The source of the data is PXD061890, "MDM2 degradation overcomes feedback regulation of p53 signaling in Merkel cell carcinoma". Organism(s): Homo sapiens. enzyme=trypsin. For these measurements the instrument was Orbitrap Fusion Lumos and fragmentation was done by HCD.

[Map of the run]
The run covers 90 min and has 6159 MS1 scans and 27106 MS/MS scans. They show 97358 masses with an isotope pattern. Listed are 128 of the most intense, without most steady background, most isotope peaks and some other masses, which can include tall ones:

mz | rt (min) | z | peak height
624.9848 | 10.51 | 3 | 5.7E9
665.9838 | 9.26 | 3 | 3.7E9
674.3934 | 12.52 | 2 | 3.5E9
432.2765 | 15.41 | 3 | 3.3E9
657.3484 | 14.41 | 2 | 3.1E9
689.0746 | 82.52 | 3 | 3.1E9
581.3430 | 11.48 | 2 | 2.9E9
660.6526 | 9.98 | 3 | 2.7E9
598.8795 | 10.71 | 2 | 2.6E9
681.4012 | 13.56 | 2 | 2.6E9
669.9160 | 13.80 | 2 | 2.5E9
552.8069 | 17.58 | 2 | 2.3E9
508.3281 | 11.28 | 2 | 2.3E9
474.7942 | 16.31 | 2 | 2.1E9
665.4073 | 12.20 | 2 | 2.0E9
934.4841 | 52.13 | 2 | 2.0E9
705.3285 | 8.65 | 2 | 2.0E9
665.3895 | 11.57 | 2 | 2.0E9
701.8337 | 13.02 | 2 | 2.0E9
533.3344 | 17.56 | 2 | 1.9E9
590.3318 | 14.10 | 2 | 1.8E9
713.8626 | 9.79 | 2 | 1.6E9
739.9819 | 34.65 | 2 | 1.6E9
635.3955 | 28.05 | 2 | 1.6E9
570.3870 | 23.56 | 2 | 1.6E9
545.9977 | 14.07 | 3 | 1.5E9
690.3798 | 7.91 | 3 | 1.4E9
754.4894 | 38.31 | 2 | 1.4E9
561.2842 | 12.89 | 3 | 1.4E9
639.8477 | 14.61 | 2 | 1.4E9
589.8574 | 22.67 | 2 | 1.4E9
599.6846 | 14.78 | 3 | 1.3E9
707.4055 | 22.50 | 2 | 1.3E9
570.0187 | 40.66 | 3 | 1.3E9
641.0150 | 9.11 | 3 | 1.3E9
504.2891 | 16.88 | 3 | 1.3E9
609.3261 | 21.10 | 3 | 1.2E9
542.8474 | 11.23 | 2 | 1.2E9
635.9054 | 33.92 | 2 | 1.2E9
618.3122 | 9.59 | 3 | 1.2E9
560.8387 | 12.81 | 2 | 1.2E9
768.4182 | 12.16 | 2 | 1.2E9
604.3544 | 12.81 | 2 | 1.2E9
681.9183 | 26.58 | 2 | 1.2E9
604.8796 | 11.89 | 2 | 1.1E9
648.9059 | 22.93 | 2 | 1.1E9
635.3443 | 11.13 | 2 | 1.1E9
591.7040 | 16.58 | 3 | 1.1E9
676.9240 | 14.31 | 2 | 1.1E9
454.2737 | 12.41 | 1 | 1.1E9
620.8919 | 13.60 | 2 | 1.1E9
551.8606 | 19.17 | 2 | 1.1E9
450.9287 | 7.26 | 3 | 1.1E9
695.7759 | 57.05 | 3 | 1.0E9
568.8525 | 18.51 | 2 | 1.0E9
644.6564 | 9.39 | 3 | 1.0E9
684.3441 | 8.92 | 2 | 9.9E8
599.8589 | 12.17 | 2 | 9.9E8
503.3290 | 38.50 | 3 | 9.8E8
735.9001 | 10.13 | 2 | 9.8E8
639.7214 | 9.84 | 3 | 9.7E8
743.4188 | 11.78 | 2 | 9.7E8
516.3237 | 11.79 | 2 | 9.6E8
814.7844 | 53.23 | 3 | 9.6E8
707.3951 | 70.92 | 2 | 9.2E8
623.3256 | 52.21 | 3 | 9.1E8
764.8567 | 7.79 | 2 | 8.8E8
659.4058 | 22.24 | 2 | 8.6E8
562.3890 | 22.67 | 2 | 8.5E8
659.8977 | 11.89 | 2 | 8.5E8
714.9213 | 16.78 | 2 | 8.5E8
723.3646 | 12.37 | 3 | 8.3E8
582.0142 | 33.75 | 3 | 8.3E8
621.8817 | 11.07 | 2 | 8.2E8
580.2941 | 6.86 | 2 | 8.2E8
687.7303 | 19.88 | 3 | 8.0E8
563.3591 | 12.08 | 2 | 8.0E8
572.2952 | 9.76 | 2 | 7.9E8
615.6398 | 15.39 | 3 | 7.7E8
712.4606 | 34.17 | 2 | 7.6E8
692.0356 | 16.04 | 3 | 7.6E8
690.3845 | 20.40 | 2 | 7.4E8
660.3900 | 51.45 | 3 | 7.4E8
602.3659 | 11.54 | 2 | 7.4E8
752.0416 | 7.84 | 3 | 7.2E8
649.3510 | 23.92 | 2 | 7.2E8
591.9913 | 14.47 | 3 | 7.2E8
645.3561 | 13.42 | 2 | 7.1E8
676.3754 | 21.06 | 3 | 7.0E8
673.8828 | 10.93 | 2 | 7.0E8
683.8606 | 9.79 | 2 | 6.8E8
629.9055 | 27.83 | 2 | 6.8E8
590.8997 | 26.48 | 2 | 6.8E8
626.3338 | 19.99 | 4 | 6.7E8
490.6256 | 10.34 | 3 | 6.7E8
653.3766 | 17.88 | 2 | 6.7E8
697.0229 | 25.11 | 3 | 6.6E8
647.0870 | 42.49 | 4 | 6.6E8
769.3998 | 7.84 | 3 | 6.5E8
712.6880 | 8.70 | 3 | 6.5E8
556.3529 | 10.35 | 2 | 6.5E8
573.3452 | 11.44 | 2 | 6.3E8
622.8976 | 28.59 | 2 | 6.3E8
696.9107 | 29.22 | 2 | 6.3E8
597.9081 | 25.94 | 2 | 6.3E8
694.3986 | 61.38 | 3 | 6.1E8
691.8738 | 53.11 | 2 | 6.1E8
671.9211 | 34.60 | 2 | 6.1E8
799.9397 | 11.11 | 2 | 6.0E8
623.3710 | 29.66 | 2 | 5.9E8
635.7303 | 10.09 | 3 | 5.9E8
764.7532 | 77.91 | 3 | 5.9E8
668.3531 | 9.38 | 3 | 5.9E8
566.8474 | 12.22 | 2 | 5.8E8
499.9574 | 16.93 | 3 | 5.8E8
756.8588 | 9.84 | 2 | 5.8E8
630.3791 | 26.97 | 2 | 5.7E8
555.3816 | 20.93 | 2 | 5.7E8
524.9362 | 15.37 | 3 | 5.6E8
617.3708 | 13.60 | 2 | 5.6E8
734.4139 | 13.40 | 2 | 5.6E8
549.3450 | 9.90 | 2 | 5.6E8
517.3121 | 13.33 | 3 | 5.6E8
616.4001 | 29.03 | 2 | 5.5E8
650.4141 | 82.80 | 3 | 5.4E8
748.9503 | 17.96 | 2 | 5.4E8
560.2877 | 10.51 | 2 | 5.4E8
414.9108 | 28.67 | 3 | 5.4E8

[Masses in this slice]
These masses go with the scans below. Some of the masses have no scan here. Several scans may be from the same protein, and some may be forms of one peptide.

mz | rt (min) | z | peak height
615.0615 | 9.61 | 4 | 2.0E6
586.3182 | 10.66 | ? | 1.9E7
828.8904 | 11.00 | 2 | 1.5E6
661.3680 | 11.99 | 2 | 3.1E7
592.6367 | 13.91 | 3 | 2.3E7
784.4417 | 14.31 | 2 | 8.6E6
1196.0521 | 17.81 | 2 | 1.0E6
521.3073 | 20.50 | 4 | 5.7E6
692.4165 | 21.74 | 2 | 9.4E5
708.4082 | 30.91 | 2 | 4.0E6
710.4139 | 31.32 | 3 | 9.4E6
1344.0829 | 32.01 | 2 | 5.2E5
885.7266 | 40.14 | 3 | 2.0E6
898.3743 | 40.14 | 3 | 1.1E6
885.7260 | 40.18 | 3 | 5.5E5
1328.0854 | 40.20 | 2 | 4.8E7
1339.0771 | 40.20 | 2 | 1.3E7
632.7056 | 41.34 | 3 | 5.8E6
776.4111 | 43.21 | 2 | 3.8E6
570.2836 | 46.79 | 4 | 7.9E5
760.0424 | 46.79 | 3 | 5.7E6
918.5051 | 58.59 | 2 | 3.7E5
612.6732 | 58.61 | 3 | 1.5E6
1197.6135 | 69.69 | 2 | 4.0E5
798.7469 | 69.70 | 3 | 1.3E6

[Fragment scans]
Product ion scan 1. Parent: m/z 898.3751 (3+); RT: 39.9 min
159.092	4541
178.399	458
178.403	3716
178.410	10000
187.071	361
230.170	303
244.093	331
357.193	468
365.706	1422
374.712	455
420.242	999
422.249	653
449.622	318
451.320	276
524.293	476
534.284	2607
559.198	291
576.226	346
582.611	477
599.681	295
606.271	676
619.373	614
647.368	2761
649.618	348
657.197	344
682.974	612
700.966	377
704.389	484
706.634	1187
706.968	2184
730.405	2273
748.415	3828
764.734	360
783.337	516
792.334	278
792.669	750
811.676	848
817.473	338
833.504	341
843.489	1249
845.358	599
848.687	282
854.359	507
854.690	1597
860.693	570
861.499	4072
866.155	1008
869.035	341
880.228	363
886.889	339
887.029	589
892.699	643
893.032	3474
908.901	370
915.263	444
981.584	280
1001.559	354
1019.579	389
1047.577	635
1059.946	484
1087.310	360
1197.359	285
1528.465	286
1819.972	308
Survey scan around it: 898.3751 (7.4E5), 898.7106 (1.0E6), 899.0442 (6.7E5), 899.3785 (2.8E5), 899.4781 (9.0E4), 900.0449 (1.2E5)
Assigned peaks: y6 = 576.226 | y9 = 915.263 | y11 = 1087.310 | b1 = 420.242 | b2 = 534.284 | b3 = 647.368 | b4 = 748.415 | b5 = 861.499 | b6 = 1047.577 | y2-H2O = 244.093 | y6-NH3 = 559.198 | y12-H2O = 1197.359 | y15-NH3 = 1528.465 | b4-H2O = 730.405 | b5-H2O = 843.489 | a3 = 619.373 | a5 = 833.504 | a6 = 1019.579 | prec-NH3^3+ = 892.699 | imm W = 159.092
Assignment: (+304.21)-DNLTLWTSENQGDEGDAGEGEN + a calcium ion in place of two protons (+37.947 Da) (site open) (low, 40%); something else (low, 60%)

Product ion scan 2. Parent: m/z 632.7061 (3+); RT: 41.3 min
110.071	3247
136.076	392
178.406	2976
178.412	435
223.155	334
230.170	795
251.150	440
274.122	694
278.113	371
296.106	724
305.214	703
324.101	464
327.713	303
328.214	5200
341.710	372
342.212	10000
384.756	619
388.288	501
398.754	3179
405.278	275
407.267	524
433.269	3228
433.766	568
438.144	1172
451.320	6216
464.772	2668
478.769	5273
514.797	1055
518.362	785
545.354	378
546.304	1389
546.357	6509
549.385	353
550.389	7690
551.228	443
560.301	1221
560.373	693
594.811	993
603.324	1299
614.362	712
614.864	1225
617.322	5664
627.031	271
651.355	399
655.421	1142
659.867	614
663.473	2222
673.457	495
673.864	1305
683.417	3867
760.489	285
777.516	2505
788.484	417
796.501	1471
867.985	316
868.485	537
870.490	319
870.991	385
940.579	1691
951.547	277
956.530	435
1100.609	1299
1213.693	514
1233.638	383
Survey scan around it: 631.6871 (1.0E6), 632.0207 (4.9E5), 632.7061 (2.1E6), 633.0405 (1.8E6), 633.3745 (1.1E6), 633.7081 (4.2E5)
Assigned peaks: y1 = 451.320 | y2 = 550.389 | y3 = 663.473 | y4 = 777.516 | y5 = 940.579 | y6 = 1100.609 | y7 = 1213.693 | b1 = 433.269 | b2 = 546.357 | b3 = 683.417 | b3^2+ = 342.212 | b4 = 796.501 | b4^2+ = 398.754 | b5 = 956.530 | b5^2+ = 478.769 | b6^2+ = 560.301 | b7 = 1233.638 | b7^2+ = 617.322 | b8^2+ = 673.864 | y4-NH3 = 760.489 | a1 = 405.278 | a2 = 518.362 | a3 = 655.421 | prec-NH3^3+ = 627.031 | int(LH-CO) = 223.155 | int(LH) = 251.150 | int(LC(+57.02)) = 274.122 | int(YN) = 278.113 | int(C(+57.02)Y-CO) = 296.106 | int(C(+57.02)Y) = 324.101 | int(C(+57.02)YN) = 438.144 | int(LC(+57.02)YN) = 551.228 | imm H = 110.071 | imm Y = 136.076 | intact tag = 305.214
Assignment: (+304.21)-QLHLC(+57.02)YNIVK(+304.21) (very high, 99%)

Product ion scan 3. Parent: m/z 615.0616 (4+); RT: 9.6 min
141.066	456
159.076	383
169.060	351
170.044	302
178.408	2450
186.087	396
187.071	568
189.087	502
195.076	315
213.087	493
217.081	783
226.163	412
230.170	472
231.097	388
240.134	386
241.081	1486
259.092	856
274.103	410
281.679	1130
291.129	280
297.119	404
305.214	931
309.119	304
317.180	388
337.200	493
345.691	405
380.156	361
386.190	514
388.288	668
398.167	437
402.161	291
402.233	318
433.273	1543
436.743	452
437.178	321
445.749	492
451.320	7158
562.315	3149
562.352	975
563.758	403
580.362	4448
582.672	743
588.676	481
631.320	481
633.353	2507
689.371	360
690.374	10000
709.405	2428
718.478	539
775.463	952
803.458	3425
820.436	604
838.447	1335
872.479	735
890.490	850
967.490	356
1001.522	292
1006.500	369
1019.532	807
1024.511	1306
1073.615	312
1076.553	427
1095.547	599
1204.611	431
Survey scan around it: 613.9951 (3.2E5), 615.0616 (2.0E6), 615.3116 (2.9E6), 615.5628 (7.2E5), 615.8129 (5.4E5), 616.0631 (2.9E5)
Assigned peaks: y1 = 451.320 | y1^2+ = 226.163 | y2 = 580.362 | y3 = 709.405 | y4 = 838.447 | y5 = 967.490 | y6 = 1024.511 | y7 = 1095.547 | b1 = 433.273 | b2 = 562.315 | b3 = 633.353 | b4 = 690.374 | b5 = 803.458 | b6 = 890.490 | b7 = 1019.532 | b8 = 1076.553 | b9 = 1204.611 | y2-H2O = 562.352 | y2-H2O^2+ = 281.679 | y4-H2O = 820.436 | y6-H2O = 1006.500 | b6-H2O = 872.479 | b7-H2O = 1001.522 | a5 = 775.463 | int(GT-H2O) = 141.066 | int(GT) = 159.076 | int(EG-H2O) = 169.060 | int(GQ) = 186.087 | int(EG) = 187.071 | int(SE-CO) = 189.087 | int(SE) = 217.081 | int(EE-CO) = 231.097 | int(EE-H2O) = 241.081 | int(EE) = 259.092 | int(SEG) = 274.103 | int(SEGQ) = 402.161 | intact tag = 305.214
Assignment: (+304.21)-QEAGISEGQGTAGEEEEK(+304.21) (very high, 99%)

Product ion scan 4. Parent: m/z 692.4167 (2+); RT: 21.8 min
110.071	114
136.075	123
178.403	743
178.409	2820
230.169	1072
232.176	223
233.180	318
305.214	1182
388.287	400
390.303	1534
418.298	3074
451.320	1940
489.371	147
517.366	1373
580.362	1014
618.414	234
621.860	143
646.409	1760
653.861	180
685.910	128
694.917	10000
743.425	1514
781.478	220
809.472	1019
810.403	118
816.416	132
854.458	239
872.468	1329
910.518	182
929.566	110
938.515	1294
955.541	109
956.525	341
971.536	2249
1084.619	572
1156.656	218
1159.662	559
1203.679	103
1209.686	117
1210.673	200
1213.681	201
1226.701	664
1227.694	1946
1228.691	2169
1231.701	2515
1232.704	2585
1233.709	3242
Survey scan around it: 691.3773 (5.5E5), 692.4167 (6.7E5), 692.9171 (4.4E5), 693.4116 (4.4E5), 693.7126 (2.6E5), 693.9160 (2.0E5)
Assigned peaks: no assignments
Assignment: unidentified

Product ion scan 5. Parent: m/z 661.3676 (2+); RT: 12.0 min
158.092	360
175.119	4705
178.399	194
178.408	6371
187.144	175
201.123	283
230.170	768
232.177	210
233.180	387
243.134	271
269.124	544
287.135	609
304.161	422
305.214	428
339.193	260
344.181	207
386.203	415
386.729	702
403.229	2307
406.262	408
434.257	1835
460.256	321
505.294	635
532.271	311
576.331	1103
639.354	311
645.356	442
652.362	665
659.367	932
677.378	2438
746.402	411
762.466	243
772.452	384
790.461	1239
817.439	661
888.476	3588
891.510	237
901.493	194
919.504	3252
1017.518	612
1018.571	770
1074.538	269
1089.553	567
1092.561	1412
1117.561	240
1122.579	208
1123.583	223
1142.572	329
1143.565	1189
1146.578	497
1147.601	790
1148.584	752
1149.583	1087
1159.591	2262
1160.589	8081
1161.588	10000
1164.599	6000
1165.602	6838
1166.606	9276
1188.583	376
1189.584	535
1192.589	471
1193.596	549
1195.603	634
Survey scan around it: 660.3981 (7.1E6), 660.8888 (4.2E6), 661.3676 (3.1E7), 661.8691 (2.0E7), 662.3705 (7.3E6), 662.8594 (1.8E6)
Assigned peaks: y1 = 175.119 | y2 = 304.161 | y3 = 403.229 | y4 = 532.271 | y5 = 645.356 | y6 = 746.402 | y7 = 817.439 | y8 = 888.476 | b1 = 434.257 | b2 = 505.294 | b3 = 576.331 | b4 = 677.378 | b5 = 790.461 | b6 = 919.504 | b7 = 1018.571 | y1-NH3 = 158.092 | y2-NH3 = 287.135 | y3-NH3 = 386.203 | b4-H2O = 659.367 | b5-H2O = 772.452 | b6-H2O = 901.493 | a1 = 406.262 | a5 = 762.466 | a6 = 891.510 | prec-H2O^2+ = 652.362 | int(TLE) = 344.181 | intact tag = 305.214
Assignment: (+304.21)-EAATLEVER (very high, 99%)

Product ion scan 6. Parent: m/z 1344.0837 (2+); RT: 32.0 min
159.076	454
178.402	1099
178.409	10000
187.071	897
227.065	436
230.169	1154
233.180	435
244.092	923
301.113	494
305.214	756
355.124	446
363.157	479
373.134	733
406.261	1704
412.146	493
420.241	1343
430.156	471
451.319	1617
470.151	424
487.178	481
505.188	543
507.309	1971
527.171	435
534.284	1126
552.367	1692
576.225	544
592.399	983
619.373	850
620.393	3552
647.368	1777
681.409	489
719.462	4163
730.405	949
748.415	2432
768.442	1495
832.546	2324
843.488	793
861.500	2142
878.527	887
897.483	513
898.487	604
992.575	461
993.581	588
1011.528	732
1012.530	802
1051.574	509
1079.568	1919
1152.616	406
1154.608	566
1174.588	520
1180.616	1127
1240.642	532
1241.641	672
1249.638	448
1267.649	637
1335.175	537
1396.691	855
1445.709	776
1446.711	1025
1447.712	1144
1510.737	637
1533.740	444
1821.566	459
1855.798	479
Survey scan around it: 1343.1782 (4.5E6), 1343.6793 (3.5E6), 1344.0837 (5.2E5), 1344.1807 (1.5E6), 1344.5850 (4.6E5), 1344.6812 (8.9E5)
Assigned peaks: y5 = 505.188 | y6 = 576.225 | b1 = 420.241 | b2 = 534.284 | b3 = 647.368 | b4 = 748.415 | b5 = 861.500 | b6 = 1079.568 | b7 = 1180.616 | b8 = 1267.649 | b9 = 1396.691 | b10 = 1510.737 | y2-H2O = 244.092 | y3-H2O = 301.113 | y4-H2O = 430.156 | y5-H2O = 487.178 | b4-H2O = 730.405 | b5-H2O = 843.488 | b8-H2O = 1249.638 | a3 = 619.373 | a6 = 1051.574 | a7 = 1152.616 | int(EGDA) = 373.134 | intact tag = 305.214
Assignment: (+304.21)-DNLTLW(+31.99)TSENQGDEGDAGEGEN (high, 90%)

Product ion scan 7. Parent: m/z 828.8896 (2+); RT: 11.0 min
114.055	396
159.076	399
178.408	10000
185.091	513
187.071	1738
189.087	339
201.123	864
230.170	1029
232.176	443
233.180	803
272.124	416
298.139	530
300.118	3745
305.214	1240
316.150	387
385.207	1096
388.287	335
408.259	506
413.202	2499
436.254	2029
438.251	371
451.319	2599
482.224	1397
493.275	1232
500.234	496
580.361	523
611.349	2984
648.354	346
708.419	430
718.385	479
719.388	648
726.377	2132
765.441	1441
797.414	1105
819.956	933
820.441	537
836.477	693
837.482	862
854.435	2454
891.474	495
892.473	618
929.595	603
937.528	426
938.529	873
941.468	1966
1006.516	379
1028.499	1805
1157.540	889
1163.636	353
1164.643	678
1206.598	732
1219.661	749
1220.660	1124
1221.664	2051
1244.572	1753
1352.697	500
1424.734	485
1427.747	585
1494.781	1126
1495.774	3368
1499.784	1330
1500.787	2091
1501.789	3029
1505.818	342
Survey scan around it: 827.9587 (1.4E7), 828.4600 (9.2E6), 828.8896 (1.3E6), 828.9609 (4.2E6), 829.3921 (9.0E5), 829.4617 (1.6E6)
Assigned peaks: y1 = 451.319 | y2 = 611.349 | y3 = 726.377 | y4 = 797.414 | y5 = 854.435 | y6 = 941.468 | y7 = 1028.499 | y8 = 1157.540 | y9 = 1244.572 | b1 = 114.055 | b2 = 185.091 | b3 = 300.118 | b4 = 413.202 | b5 = 500.234 | b5-H2O = 482.224 | a3 = 272.124 | a4 = 385.207 | int(DIS-H2O) = 298.139 | int(DIS) = 316.150 | intact tag = 305.214
Assignment: (+42.01)-AADISESSGADC(+57.02)K(+304.21) (very high, 99%)
Apparently also in the isolation window: (+304.21)-MGPGATAGGAEK(+304.21), charge 2, m/z 827.96; its peaks: b2 = 493.275 | y2 = 580.361 | y4 = 708.419 | b5 = 718.385 | y5 = 765.441 | y6 = 836.477 | y7 = 937.528 | y11 = 1219.661

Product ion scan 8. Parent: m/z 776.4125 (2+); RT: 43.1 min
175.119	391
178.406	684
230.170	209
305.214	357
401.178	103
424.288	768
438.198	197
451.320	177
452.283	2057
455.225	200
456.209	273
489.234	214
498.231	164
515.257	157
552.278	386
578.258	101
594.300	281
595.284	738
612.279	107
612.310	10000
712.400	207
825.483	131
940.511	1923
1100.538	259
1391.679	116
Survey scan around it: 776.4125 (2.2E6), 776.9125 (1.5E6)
Assigned peaks: y1 = 175.119 | y4 = 515.257 | y5 = 612.310 | y9 = 1100.538 | b1 = 452.283 | b3 = 712.400 | b4 = 825.483 | b5 = 940.511 | y3-NH3 = 401.178 | y4-NH3 = 498.231 | y5-H2O = 594.300 | y5-NH3 = 595.284 | a1 = 424.288 | int(PPNE) = 438.198 | int(PYLD) = 489.234 | intact tag = 305.214
Assignment: (+304.21)-FPYLDPPNER (very high, 99%)

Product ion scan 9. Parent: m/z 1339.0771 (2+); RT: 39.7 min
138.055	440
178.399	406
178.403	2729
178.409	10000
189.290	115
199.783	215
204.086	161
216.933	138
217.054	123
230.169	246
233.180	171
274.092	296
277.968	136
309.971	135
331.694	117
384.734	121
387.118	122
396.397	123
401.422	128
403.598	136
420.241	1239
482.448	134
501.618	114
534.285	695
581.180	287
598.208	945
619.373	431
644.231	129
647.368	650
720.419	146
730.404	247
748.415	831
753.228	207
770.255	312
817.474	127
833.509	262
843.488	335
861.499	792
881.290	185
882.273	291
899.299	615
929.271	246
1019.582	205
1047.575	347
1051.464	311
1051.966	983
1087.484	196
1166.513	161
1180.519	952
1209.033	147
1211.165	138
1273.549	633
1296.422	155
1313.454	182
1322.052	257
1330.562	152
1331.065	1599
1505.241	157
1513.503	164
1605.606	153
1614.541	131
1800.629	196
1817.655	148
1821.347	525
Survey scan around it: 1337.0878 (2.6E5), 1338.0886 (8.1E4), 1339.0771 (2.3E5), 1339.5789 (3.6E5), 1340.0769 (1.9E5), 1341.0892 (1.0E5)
Assigned peaks: y6 = 598.208 | y8 = 770.255 | y9 = 899.299 | y13 = 1313.454 | b1 = 420.241 | b2 = 534.285 | b3 = 647.368 | b4 = 748.415 | b5 = 861.499 | b6 = 1047.575 | y6-NH3 = 581.180 | y8-NH3 = 753.228 | y9-H2O = 881.290 | y9-NH3 = 882.273 | y13-NH3 = 1296.422 | b4-H2O = 730.404 | b5-H2O = 843.488 | a3 = 619.373 | a4 = 720.419 | a5 = 833.509 | a6 = 1019.582 | prec-NH3^2+ = 1330.562
Assignment: (+304.21)-DNLTLWTSENQGDEGDAGEGEN + a sodium ion in place of a proton (+21.982 Da) (site open) (low, 40%); something else (low, 60%)

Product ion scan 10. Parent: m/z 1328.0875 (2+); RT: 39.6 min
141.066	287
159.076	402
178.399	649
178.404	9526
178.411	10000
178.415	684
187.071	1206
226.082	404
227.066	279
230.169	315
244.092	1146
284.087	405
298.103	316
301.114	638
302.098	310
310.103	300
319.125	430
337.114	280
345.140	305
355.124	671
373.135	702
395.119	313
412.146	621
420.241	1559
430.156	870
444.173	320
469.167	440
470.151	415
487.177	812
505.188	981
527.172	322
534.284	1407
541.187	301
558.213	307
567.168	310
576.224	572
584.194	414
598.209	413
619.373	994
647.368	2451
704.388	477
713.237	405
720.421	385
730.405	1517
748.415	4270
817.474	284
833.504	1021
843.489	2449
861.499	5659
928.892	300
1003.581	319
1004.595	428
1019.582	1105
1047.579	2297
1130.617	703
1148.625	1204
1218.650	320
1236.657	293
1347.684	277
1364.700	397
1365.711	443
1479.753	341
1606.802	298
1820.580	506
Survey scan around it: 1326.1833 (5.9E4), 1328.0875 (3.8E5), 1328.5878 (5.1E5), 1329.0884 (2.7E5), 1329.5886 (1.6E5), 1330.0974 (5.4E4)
Against scan 6, the neutral mass is about 31.99 Da lighter. Shared peaks include scan 6's b1, b2, b3, b4, b5, y5 and y6. Shifted by that mass: that scan's b6 to 1047.579, b7 to 1148.625, b9 to 1364.700.
Assigned peaks: y3 = 319.125 | y5 = 505.188 | y6 = 576.224 | b1 = 420.241 | b2 = 534.284 | b3 = 647.368 | b4 = 748.415 | b5 = 861.499 | b6 = 1047.579 | b7 = 1148.625 | b9 = 1364.700 | b11 = 1606.802 | y2-H2O = 244.092 | y3-H2O = 301.114 | y3-NH3 = 302.098 | y4-H2O = 430.156 | y5-H2O = 487.177 | y6-H2O = 558.213 | b4-H2O = 730.405 | b5-H2O = 843.489 | b7-H2O = 1130.617 | b9-NH3 = 1347.684 | a3 = 619.373 | a4 = 720.421 | a5 = 833.504 | a6 = 1019.582 | int(EG-CO) = 159.076 | int(EG) = 187.071 | int(EGDA) = 373.135 | b9 isotope = 1365.711
Assignment: (+304.21)-DNLTLWTSENQGDEGDAGEGEN (very high, 99%)

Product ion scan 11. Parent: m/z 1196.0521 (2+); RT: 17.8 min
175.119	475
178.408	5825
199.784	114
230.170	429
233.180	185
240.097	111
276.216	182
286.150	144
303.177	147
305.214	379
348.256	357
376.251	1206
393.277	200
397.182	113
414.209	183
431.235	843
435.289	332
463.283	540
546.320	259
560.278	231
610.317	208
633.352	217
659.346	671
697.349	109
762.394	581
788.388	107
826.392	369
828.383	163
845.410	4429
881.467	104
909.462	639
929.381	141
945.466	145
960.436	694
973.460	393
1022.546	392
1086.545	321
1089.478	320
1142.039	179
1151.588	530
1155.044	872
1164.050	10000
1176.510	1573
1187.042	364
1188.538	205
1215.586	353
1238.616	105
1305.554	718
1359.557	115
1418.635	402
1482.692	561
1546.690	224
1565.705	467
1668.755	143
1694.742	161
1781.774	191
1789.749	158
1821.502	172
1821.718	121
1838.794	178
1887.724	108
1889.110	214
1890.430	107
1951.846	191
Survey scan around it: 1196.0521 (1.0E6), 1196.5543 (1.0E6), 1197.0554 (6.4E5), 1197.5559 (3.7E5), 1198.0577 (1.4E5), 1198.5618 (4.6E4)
Assigned peaks: y1 = 175.119 | y2 = 303.177 | y3 = 431.235 | y4 = 560.278 | y5 = 659.346 | y6 = 788.388 | y7 = 845.410 | y8 = 960.436 | y9 = 1089.478 | y10 = 1176.510 | y11 = 1305.554 | y12 = 1418.635 | y13 = 1565.705 | y14 = 1694.742 | y15 = 1781.774 | b1 = 376.251 | b2 = 463.283 | b3 = 610.317 | b4 = 697.349 | b5 = 826.392 | b6 = 973.460 | b7 = 1086.545 | b8 = 1215.586 | b11 = 1546.690 | y2-NH3 = 286.150 | y3-NH3 = 414.209 | y7-NH3 = 828.383 | y17-CH4SO = 1951.846 | b3-CH4SO = 546.320 | b4-CH4SO = 633.352 | b5-CH4SO = 762.394 | b6-CH4SO = 909.462 | b7-CH4SO = 1022.546 | b8-CH4SO = 1151.588 | b9-CH4SO = 1238.616 | b11-CH4SO = 1482.692 | b13-CH4SO = 1668.755 | a1 = 348.256 | a2 = 435.289 | a6 = 945.466 | prec-CH4SO^2+ = 1164.050 | prec-H2O^2+ = 1187.042 | intact tag = 305.214
Assignment: (+304.21)-ASM(+15.99)SEFLESEDGEVEQQR (very high, 99%)

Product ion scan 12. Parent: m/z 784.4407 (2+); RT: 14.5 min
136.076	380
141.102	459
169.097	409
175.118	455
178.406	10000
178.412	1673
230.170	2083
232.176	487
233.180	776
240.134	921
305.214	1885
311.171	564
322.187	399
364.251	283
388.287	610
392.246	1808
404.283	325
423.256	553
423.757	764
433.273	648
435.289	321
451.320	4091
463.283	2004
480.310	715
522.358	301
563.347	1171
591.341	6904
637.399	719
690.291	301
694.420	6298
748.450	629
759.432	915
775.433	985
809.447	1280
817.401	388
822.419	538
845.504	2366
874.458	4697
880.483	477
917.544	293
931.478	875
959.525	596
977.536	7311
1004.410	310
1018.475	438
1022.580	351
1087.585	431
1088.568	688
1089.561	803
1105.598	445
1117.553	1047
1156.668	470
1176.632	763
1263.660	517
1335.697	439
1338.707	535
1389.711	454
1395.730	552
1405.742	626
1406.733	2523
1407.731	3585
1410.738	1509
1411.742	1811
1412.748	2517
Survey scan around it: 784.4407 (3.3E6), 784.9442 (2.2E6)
Assigned peaks: y1 = 451.320 | y2 = 637.399 | y3 = 694.420 | y4 = 809.447 | y5 = 880.483 | y6 = 977.536 | y7 = 1105.598 | y8 = 1176.632 | b1 = 392.246 | b2 = 463.283 | b3 = 591.341 | b5 = 759.432 | b6 = 874.458 | b7 = 931.478 | b8 = 1117.553 | y6-H2O = 959.525 | y7-H2O = 1087.585 | y7-NH3 = 1088.568 | a1 = 364.251 | a2 = 435.289 | a3 = 563.347 | a8 = 1089.561 | prec-H2O^2+ = 775.433 | int(PA-CO) = 141.102 | int(PA) = 169.097 | intact tag = 305.214
Assignment: (+304.21)-SAQPADGWK(+304.21) (very high, 99%)

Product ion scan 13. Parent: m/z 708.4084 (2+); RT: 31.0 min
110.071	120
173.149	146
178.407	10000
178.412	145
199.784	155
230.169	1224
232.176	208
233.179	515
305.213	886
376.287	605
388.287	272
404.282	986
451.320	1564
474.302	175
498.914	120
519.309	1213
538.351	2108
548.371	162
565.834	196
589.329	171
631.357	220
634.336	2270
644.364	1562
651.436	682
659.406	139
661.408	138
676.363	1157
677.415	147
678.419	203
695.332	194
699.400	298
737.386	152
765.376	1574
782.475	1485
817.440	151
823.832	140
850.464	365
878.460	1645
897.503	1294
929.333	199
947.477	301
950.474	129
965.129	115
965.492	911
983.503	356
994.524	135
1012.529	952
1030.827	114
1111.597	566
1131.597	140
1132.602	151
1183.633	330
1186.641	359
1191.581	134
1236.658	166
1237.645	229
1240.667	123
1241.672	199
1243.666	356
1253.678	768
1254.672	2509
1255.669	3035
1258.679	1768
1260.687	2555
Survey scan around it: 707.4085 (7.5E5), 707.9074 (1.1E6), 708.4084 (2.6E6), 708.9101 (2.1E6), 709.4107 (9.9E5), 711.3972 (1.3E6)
Assigned peaks: y1 = 451.320 | y2 = 538.351 | y3 = 651.436 | y4 = 782.475 | y5 = 897.503 | y6 = 1012.529 | b1 = 404.282 | b2 = 519.309 | b3 = 634.336 | b4 = 765.376 | b5 = 878.460 | b6 = 965.492 | y6-H2O = 994.524 | b6-H2O = 947.477 | a1 = 376.287 | a4 = 737.386 | a5 = 850.464 | prec-H2O^2+ = 699.400 | intact tag = 305.213
Assignment: (+304.21)-VDDMLSK(+304.21) (very high, 99%)

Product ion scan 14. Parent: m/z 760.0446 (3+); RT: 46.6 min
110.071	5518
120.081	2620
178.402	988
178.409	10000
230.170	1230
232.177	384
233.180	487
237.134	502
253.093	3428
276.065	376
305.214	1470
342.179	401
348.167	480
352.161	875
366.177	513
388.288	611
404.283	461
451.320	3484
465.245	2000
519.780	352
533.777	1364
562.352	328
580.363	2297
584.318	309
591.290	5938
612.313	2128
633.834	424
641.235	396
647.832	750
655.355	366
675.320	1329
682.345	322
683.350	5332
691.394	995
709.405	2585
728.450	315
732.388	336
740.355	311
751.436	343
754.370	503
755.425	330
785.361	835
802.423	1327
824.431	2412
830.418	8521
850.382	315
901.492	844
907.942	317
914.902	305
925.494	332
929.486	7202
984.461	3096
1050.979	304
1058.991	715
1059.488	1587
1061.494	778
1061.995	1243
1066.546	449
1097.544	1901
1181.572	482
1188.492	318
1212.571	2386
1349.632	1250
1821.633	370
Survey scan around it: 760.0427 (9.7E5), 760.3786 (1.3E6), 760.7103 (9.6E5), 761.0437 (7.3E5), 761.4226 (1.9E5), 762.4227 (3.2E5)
Assigned peaks: y1 = 451.320 | y2 = 580.363 | y3 = 709.405 | y4 = 824.431 | y5 = 984.461 | y6 = 1097.544 | y7 = 1212.571 | y8 = 1349.632 | y8^2+ = 675.320 | b1 = 465.245 | b2 = 612.313 | b3 = 683.350 | b4 = 830.418 | b5 = 929.486 | b6 = 1066.546 | b6^2+ = 533.777 | b7 = 1181.572 | b7^2+ = 591.290 | b8^2+ = 647.832 | b10^2+ = 785.361 | y2-H2O = 562.352 | y3-H2O = 691.394 | a2 = 584.318 | a3 = 655.355 | a4 = 802.423 | a5 = 901.492 | prec-NH3^3+ = 754.370 | int(VH) = 237.134 | int(HD) = 253.093 | int(C(+57.02)D) = 276.065 | int(VHD) = 352.161 | int(HDL) = 366.177 | imm H = 110.071 | imm F = 120.081 | intact tag = 305.214
Assignment: (+304.21)-C(+57.02)FAFVHDLC(+57.02)DEEK(+304.21) (very high, 99%)

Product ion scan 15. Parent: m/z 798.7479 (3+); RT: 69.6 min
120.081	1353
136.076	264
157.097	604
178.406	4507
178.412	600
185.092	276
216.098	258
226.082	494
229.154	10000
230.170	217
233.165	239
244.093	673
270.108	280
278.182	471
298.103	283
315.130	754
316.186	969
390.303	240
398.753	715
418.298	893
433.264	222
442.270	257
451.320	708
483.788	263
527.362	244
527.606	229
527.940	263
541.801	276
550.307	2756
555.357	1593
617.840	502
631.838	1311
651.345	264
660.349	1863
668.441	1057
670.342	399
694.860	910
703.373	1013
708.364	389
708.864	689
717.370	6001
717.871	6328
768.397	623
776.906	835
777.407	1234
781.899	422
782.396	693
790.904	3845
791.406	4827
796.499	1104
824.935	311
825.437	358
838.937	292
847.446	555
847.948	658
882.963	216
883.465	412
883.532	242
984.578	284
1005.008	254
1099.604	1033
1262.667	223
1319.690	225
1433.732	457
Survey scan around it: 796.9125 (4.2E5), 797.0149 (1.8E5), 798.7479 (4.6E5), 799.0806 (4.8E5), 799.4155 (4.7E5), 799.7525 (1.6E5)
Assigned peaks: y2 = 229.154 | y3 = 316.186 | b1 = 418.298 | b2 = 555.357 | b2^2+ = 278.182 | b3 = 668.441 | b4 = 796.499 | b4^2+ = 398.753 | b5 = 883.532 | b5^2+ = 442.270 | b6 = 984.578 | b7 = 1099.604 | b7^2+ = 550.307 | b8 = 1262.667 | b8^2+ = 631.838 | b9 = 1319.690 | b9^2+ = 660.349 | b10 = 1433.732 | b10^2+ = 717.370 | b11^2+ = 790.904 | b12^2+ = 847.446 | b13^2+ = 882.963 | b5-H2O^2+ = 433.264 | b6-H2O^2+ = 483.788 | b9-H2O^2+ = 651.345 | b10-H2O^2+ = 708.364 | b10-NH3^2+ = 708.864 | b11-H2O^2+ = 781.899 | b11-NH3^2+ = 782.396 | b12-NH3^2+ = 838.937 | a1 = 390.303 | a2 = 527.362 | int(SP-CO) = 157.097 | int(SP) = 185.092 | int(QS) = 216.098 | int(NE-H2O) = 226.082 | int(NE) = 244.093 | int(ANE) = 315.130 | imm F = 120.081 | imm Y = 136.076 | b10^2+ isotope = 717.871 | b11^2+ isotope = 791.406 | b12^2+ isotope = 847.948 | b13^2+ isotope = 883.465
Assignment: (+304.21)-LHLQSTDYGNFLANEASPL (very high, 99%)

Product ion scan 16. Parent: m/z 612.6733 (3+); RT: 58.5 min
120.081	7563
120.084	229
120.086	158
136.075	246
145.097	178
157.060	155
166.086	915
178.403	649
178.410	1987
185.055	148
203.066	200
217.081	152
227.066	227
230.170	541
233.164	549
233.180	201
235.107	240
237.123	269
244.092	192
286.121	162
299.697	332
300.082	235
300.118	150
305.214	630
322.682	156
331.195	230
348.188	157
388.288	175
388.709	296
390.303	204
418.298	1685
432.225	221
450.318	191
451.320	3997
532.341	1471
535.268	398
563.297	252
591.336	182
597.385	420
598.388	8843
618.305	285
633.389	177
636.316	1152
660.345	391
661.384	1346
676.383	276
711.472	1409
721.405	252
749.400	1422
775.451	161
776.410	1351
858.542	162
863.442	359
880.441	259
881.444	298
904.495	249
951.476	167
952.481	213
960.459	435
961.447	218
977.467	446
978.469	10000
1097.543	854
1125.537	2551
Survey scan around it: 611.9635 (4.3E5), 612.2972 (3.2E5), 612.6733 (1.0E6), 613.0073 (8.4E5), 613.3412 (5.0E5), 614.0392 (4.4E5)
Assigned peaks: y1 = 451.320 | y2 = 598.388 | y2^2+ = 299.697 | y3 = 711.472 | y4 = 858.542 | b1 = 418.298 | b2 = 532.341 | b3 = 661.384 | b4 = 776.410 | b5 = 863.442 | b6 = 978.469 | b7 = 1125.537 | b6-H2O = 960.459 | b6-NH3 = 961.447 | a1 = 390.303 | a3 = 633.389 | a7 = 1097.543 | int(DS-H2O) = 185.055 | int(DS) = 203.066 | int(NE) = 244.092 | imm F = 120.081 | intact tag = 305.214
Assignment: (+304.21)-LNEDSDFIFK(+304.21) (very high, 99%)

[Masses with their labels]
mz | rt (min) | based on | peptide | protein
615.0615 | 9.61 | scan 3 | (+304.21)-QEAGISEGQGTAGEEEEK(+304.21) | DENR
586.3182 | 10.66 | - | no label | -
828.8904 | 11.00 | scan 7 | (+42.01)-AADISESSGADC(+57.02)K(+304.21) | DENR
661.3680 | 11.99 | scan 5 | (+304.21)-EAATLEVER | HDGF
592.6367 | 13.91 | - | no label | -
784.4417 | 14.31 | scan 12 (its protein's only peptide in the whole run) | (+304.21)-SAQPADGWK(+304.21) | GCH1 (rests on one peptide)
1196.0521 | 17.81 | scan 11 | (+304.21)-ASM(+15.99)SEFLESEDGEVEQQR | SUZ12
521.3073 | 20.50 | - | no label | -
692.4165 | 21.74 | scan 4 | no label | -
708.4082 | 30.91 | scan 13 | (+304.21)-VDDMLSK(+304.21) | SUZ12
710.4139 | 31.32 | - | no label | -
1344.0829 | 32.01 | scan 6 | (+304.21)-DNLTLW(+31.99)TSENQGDEGDAGEGEN | YWHAB
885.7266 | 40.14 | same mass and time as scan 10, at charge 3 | (+304.21)-DNLTLWTSENQGDEGDAGEGEN | YWHAB
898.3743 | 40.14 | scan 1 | (+304.21)-DNLTLWTSENQGDEGDAGEGEN plus a calcium ion in place of two protons (+37.947 Da), site not determined (only a guess) | YWHAB, if the peptide is right
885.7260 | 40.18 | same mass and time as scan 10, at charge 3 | (+304.21)-DNLTLWTSENQGDEGDAGEGEN | YWHAB
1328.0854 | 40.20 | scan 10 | (+304.21)-DNLTLWTSENQGDEGDAGEGEN | YWHAB
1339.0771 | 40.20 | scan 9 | (+304.21)-DNLTLWTSENQGDEGDAGEGEN, carrying a sodium ion in place of a proton (+21.982 Da) at an undetermined site (only a guess) | YWHAB, if the peptide is right
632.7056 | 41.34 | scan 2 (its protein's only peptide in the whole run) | (+304.21)-QLHLC(+57.02)YNIVK(+304.21) | NGLY1 (rests on one peptide)
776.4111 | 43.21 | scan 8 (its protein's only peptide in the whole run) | (+304.21)-FPYLDPPNER | DHX40 (rests on one peptide)
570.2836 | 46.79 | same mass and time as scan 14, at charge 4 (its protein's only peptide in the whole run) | (+304.21)-C(+57.02)FAFVHDLC(+57.02)DEEK(+304.21) | METTL2A (or a close relative) (rests on one peptide)
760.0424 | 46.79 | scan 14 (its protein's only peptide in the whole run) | (+304.21)-C(+57.02)FAFVHDLC(+57.02)DEEK(+304.21) | METTL2A (or a close relative) (rests on one peptide)
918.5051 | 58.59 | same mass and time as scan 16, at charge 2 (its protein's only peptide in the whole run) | (+304.21)-LNEDSDFIFK(+304.21) | MEF2A (rests on one peptide)
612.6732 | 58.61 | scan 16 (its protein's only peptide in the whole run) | (+304.21)-LNEDSDFIFK(+304.21) | MEF2A (rests on one peptide)
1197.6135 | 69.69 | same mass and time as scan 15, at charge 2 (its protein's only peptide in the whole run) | (+304.21)-LHLQSTDYGNFLANEASPL | ATP6V0D1 (rests on one peptide)
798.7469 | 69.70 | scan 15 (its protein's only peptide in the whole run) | (+304.21)-LHLQSTDYGNFLANEASPL | ATP6V0D1 (rests on one peptide)

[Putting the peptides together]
- Scans 3 and 7: 2 peptides of Density-regulated protein (DENR, O43583). These scans cover residues 2-14 and 76-93 of its 198 residues.
- Scans 11 and 13: 2 peptides of Polycomb protein SUZ12 (SUZ12, Q15022). These scans cover residues 134-140 and 538-555 of its 739 residues.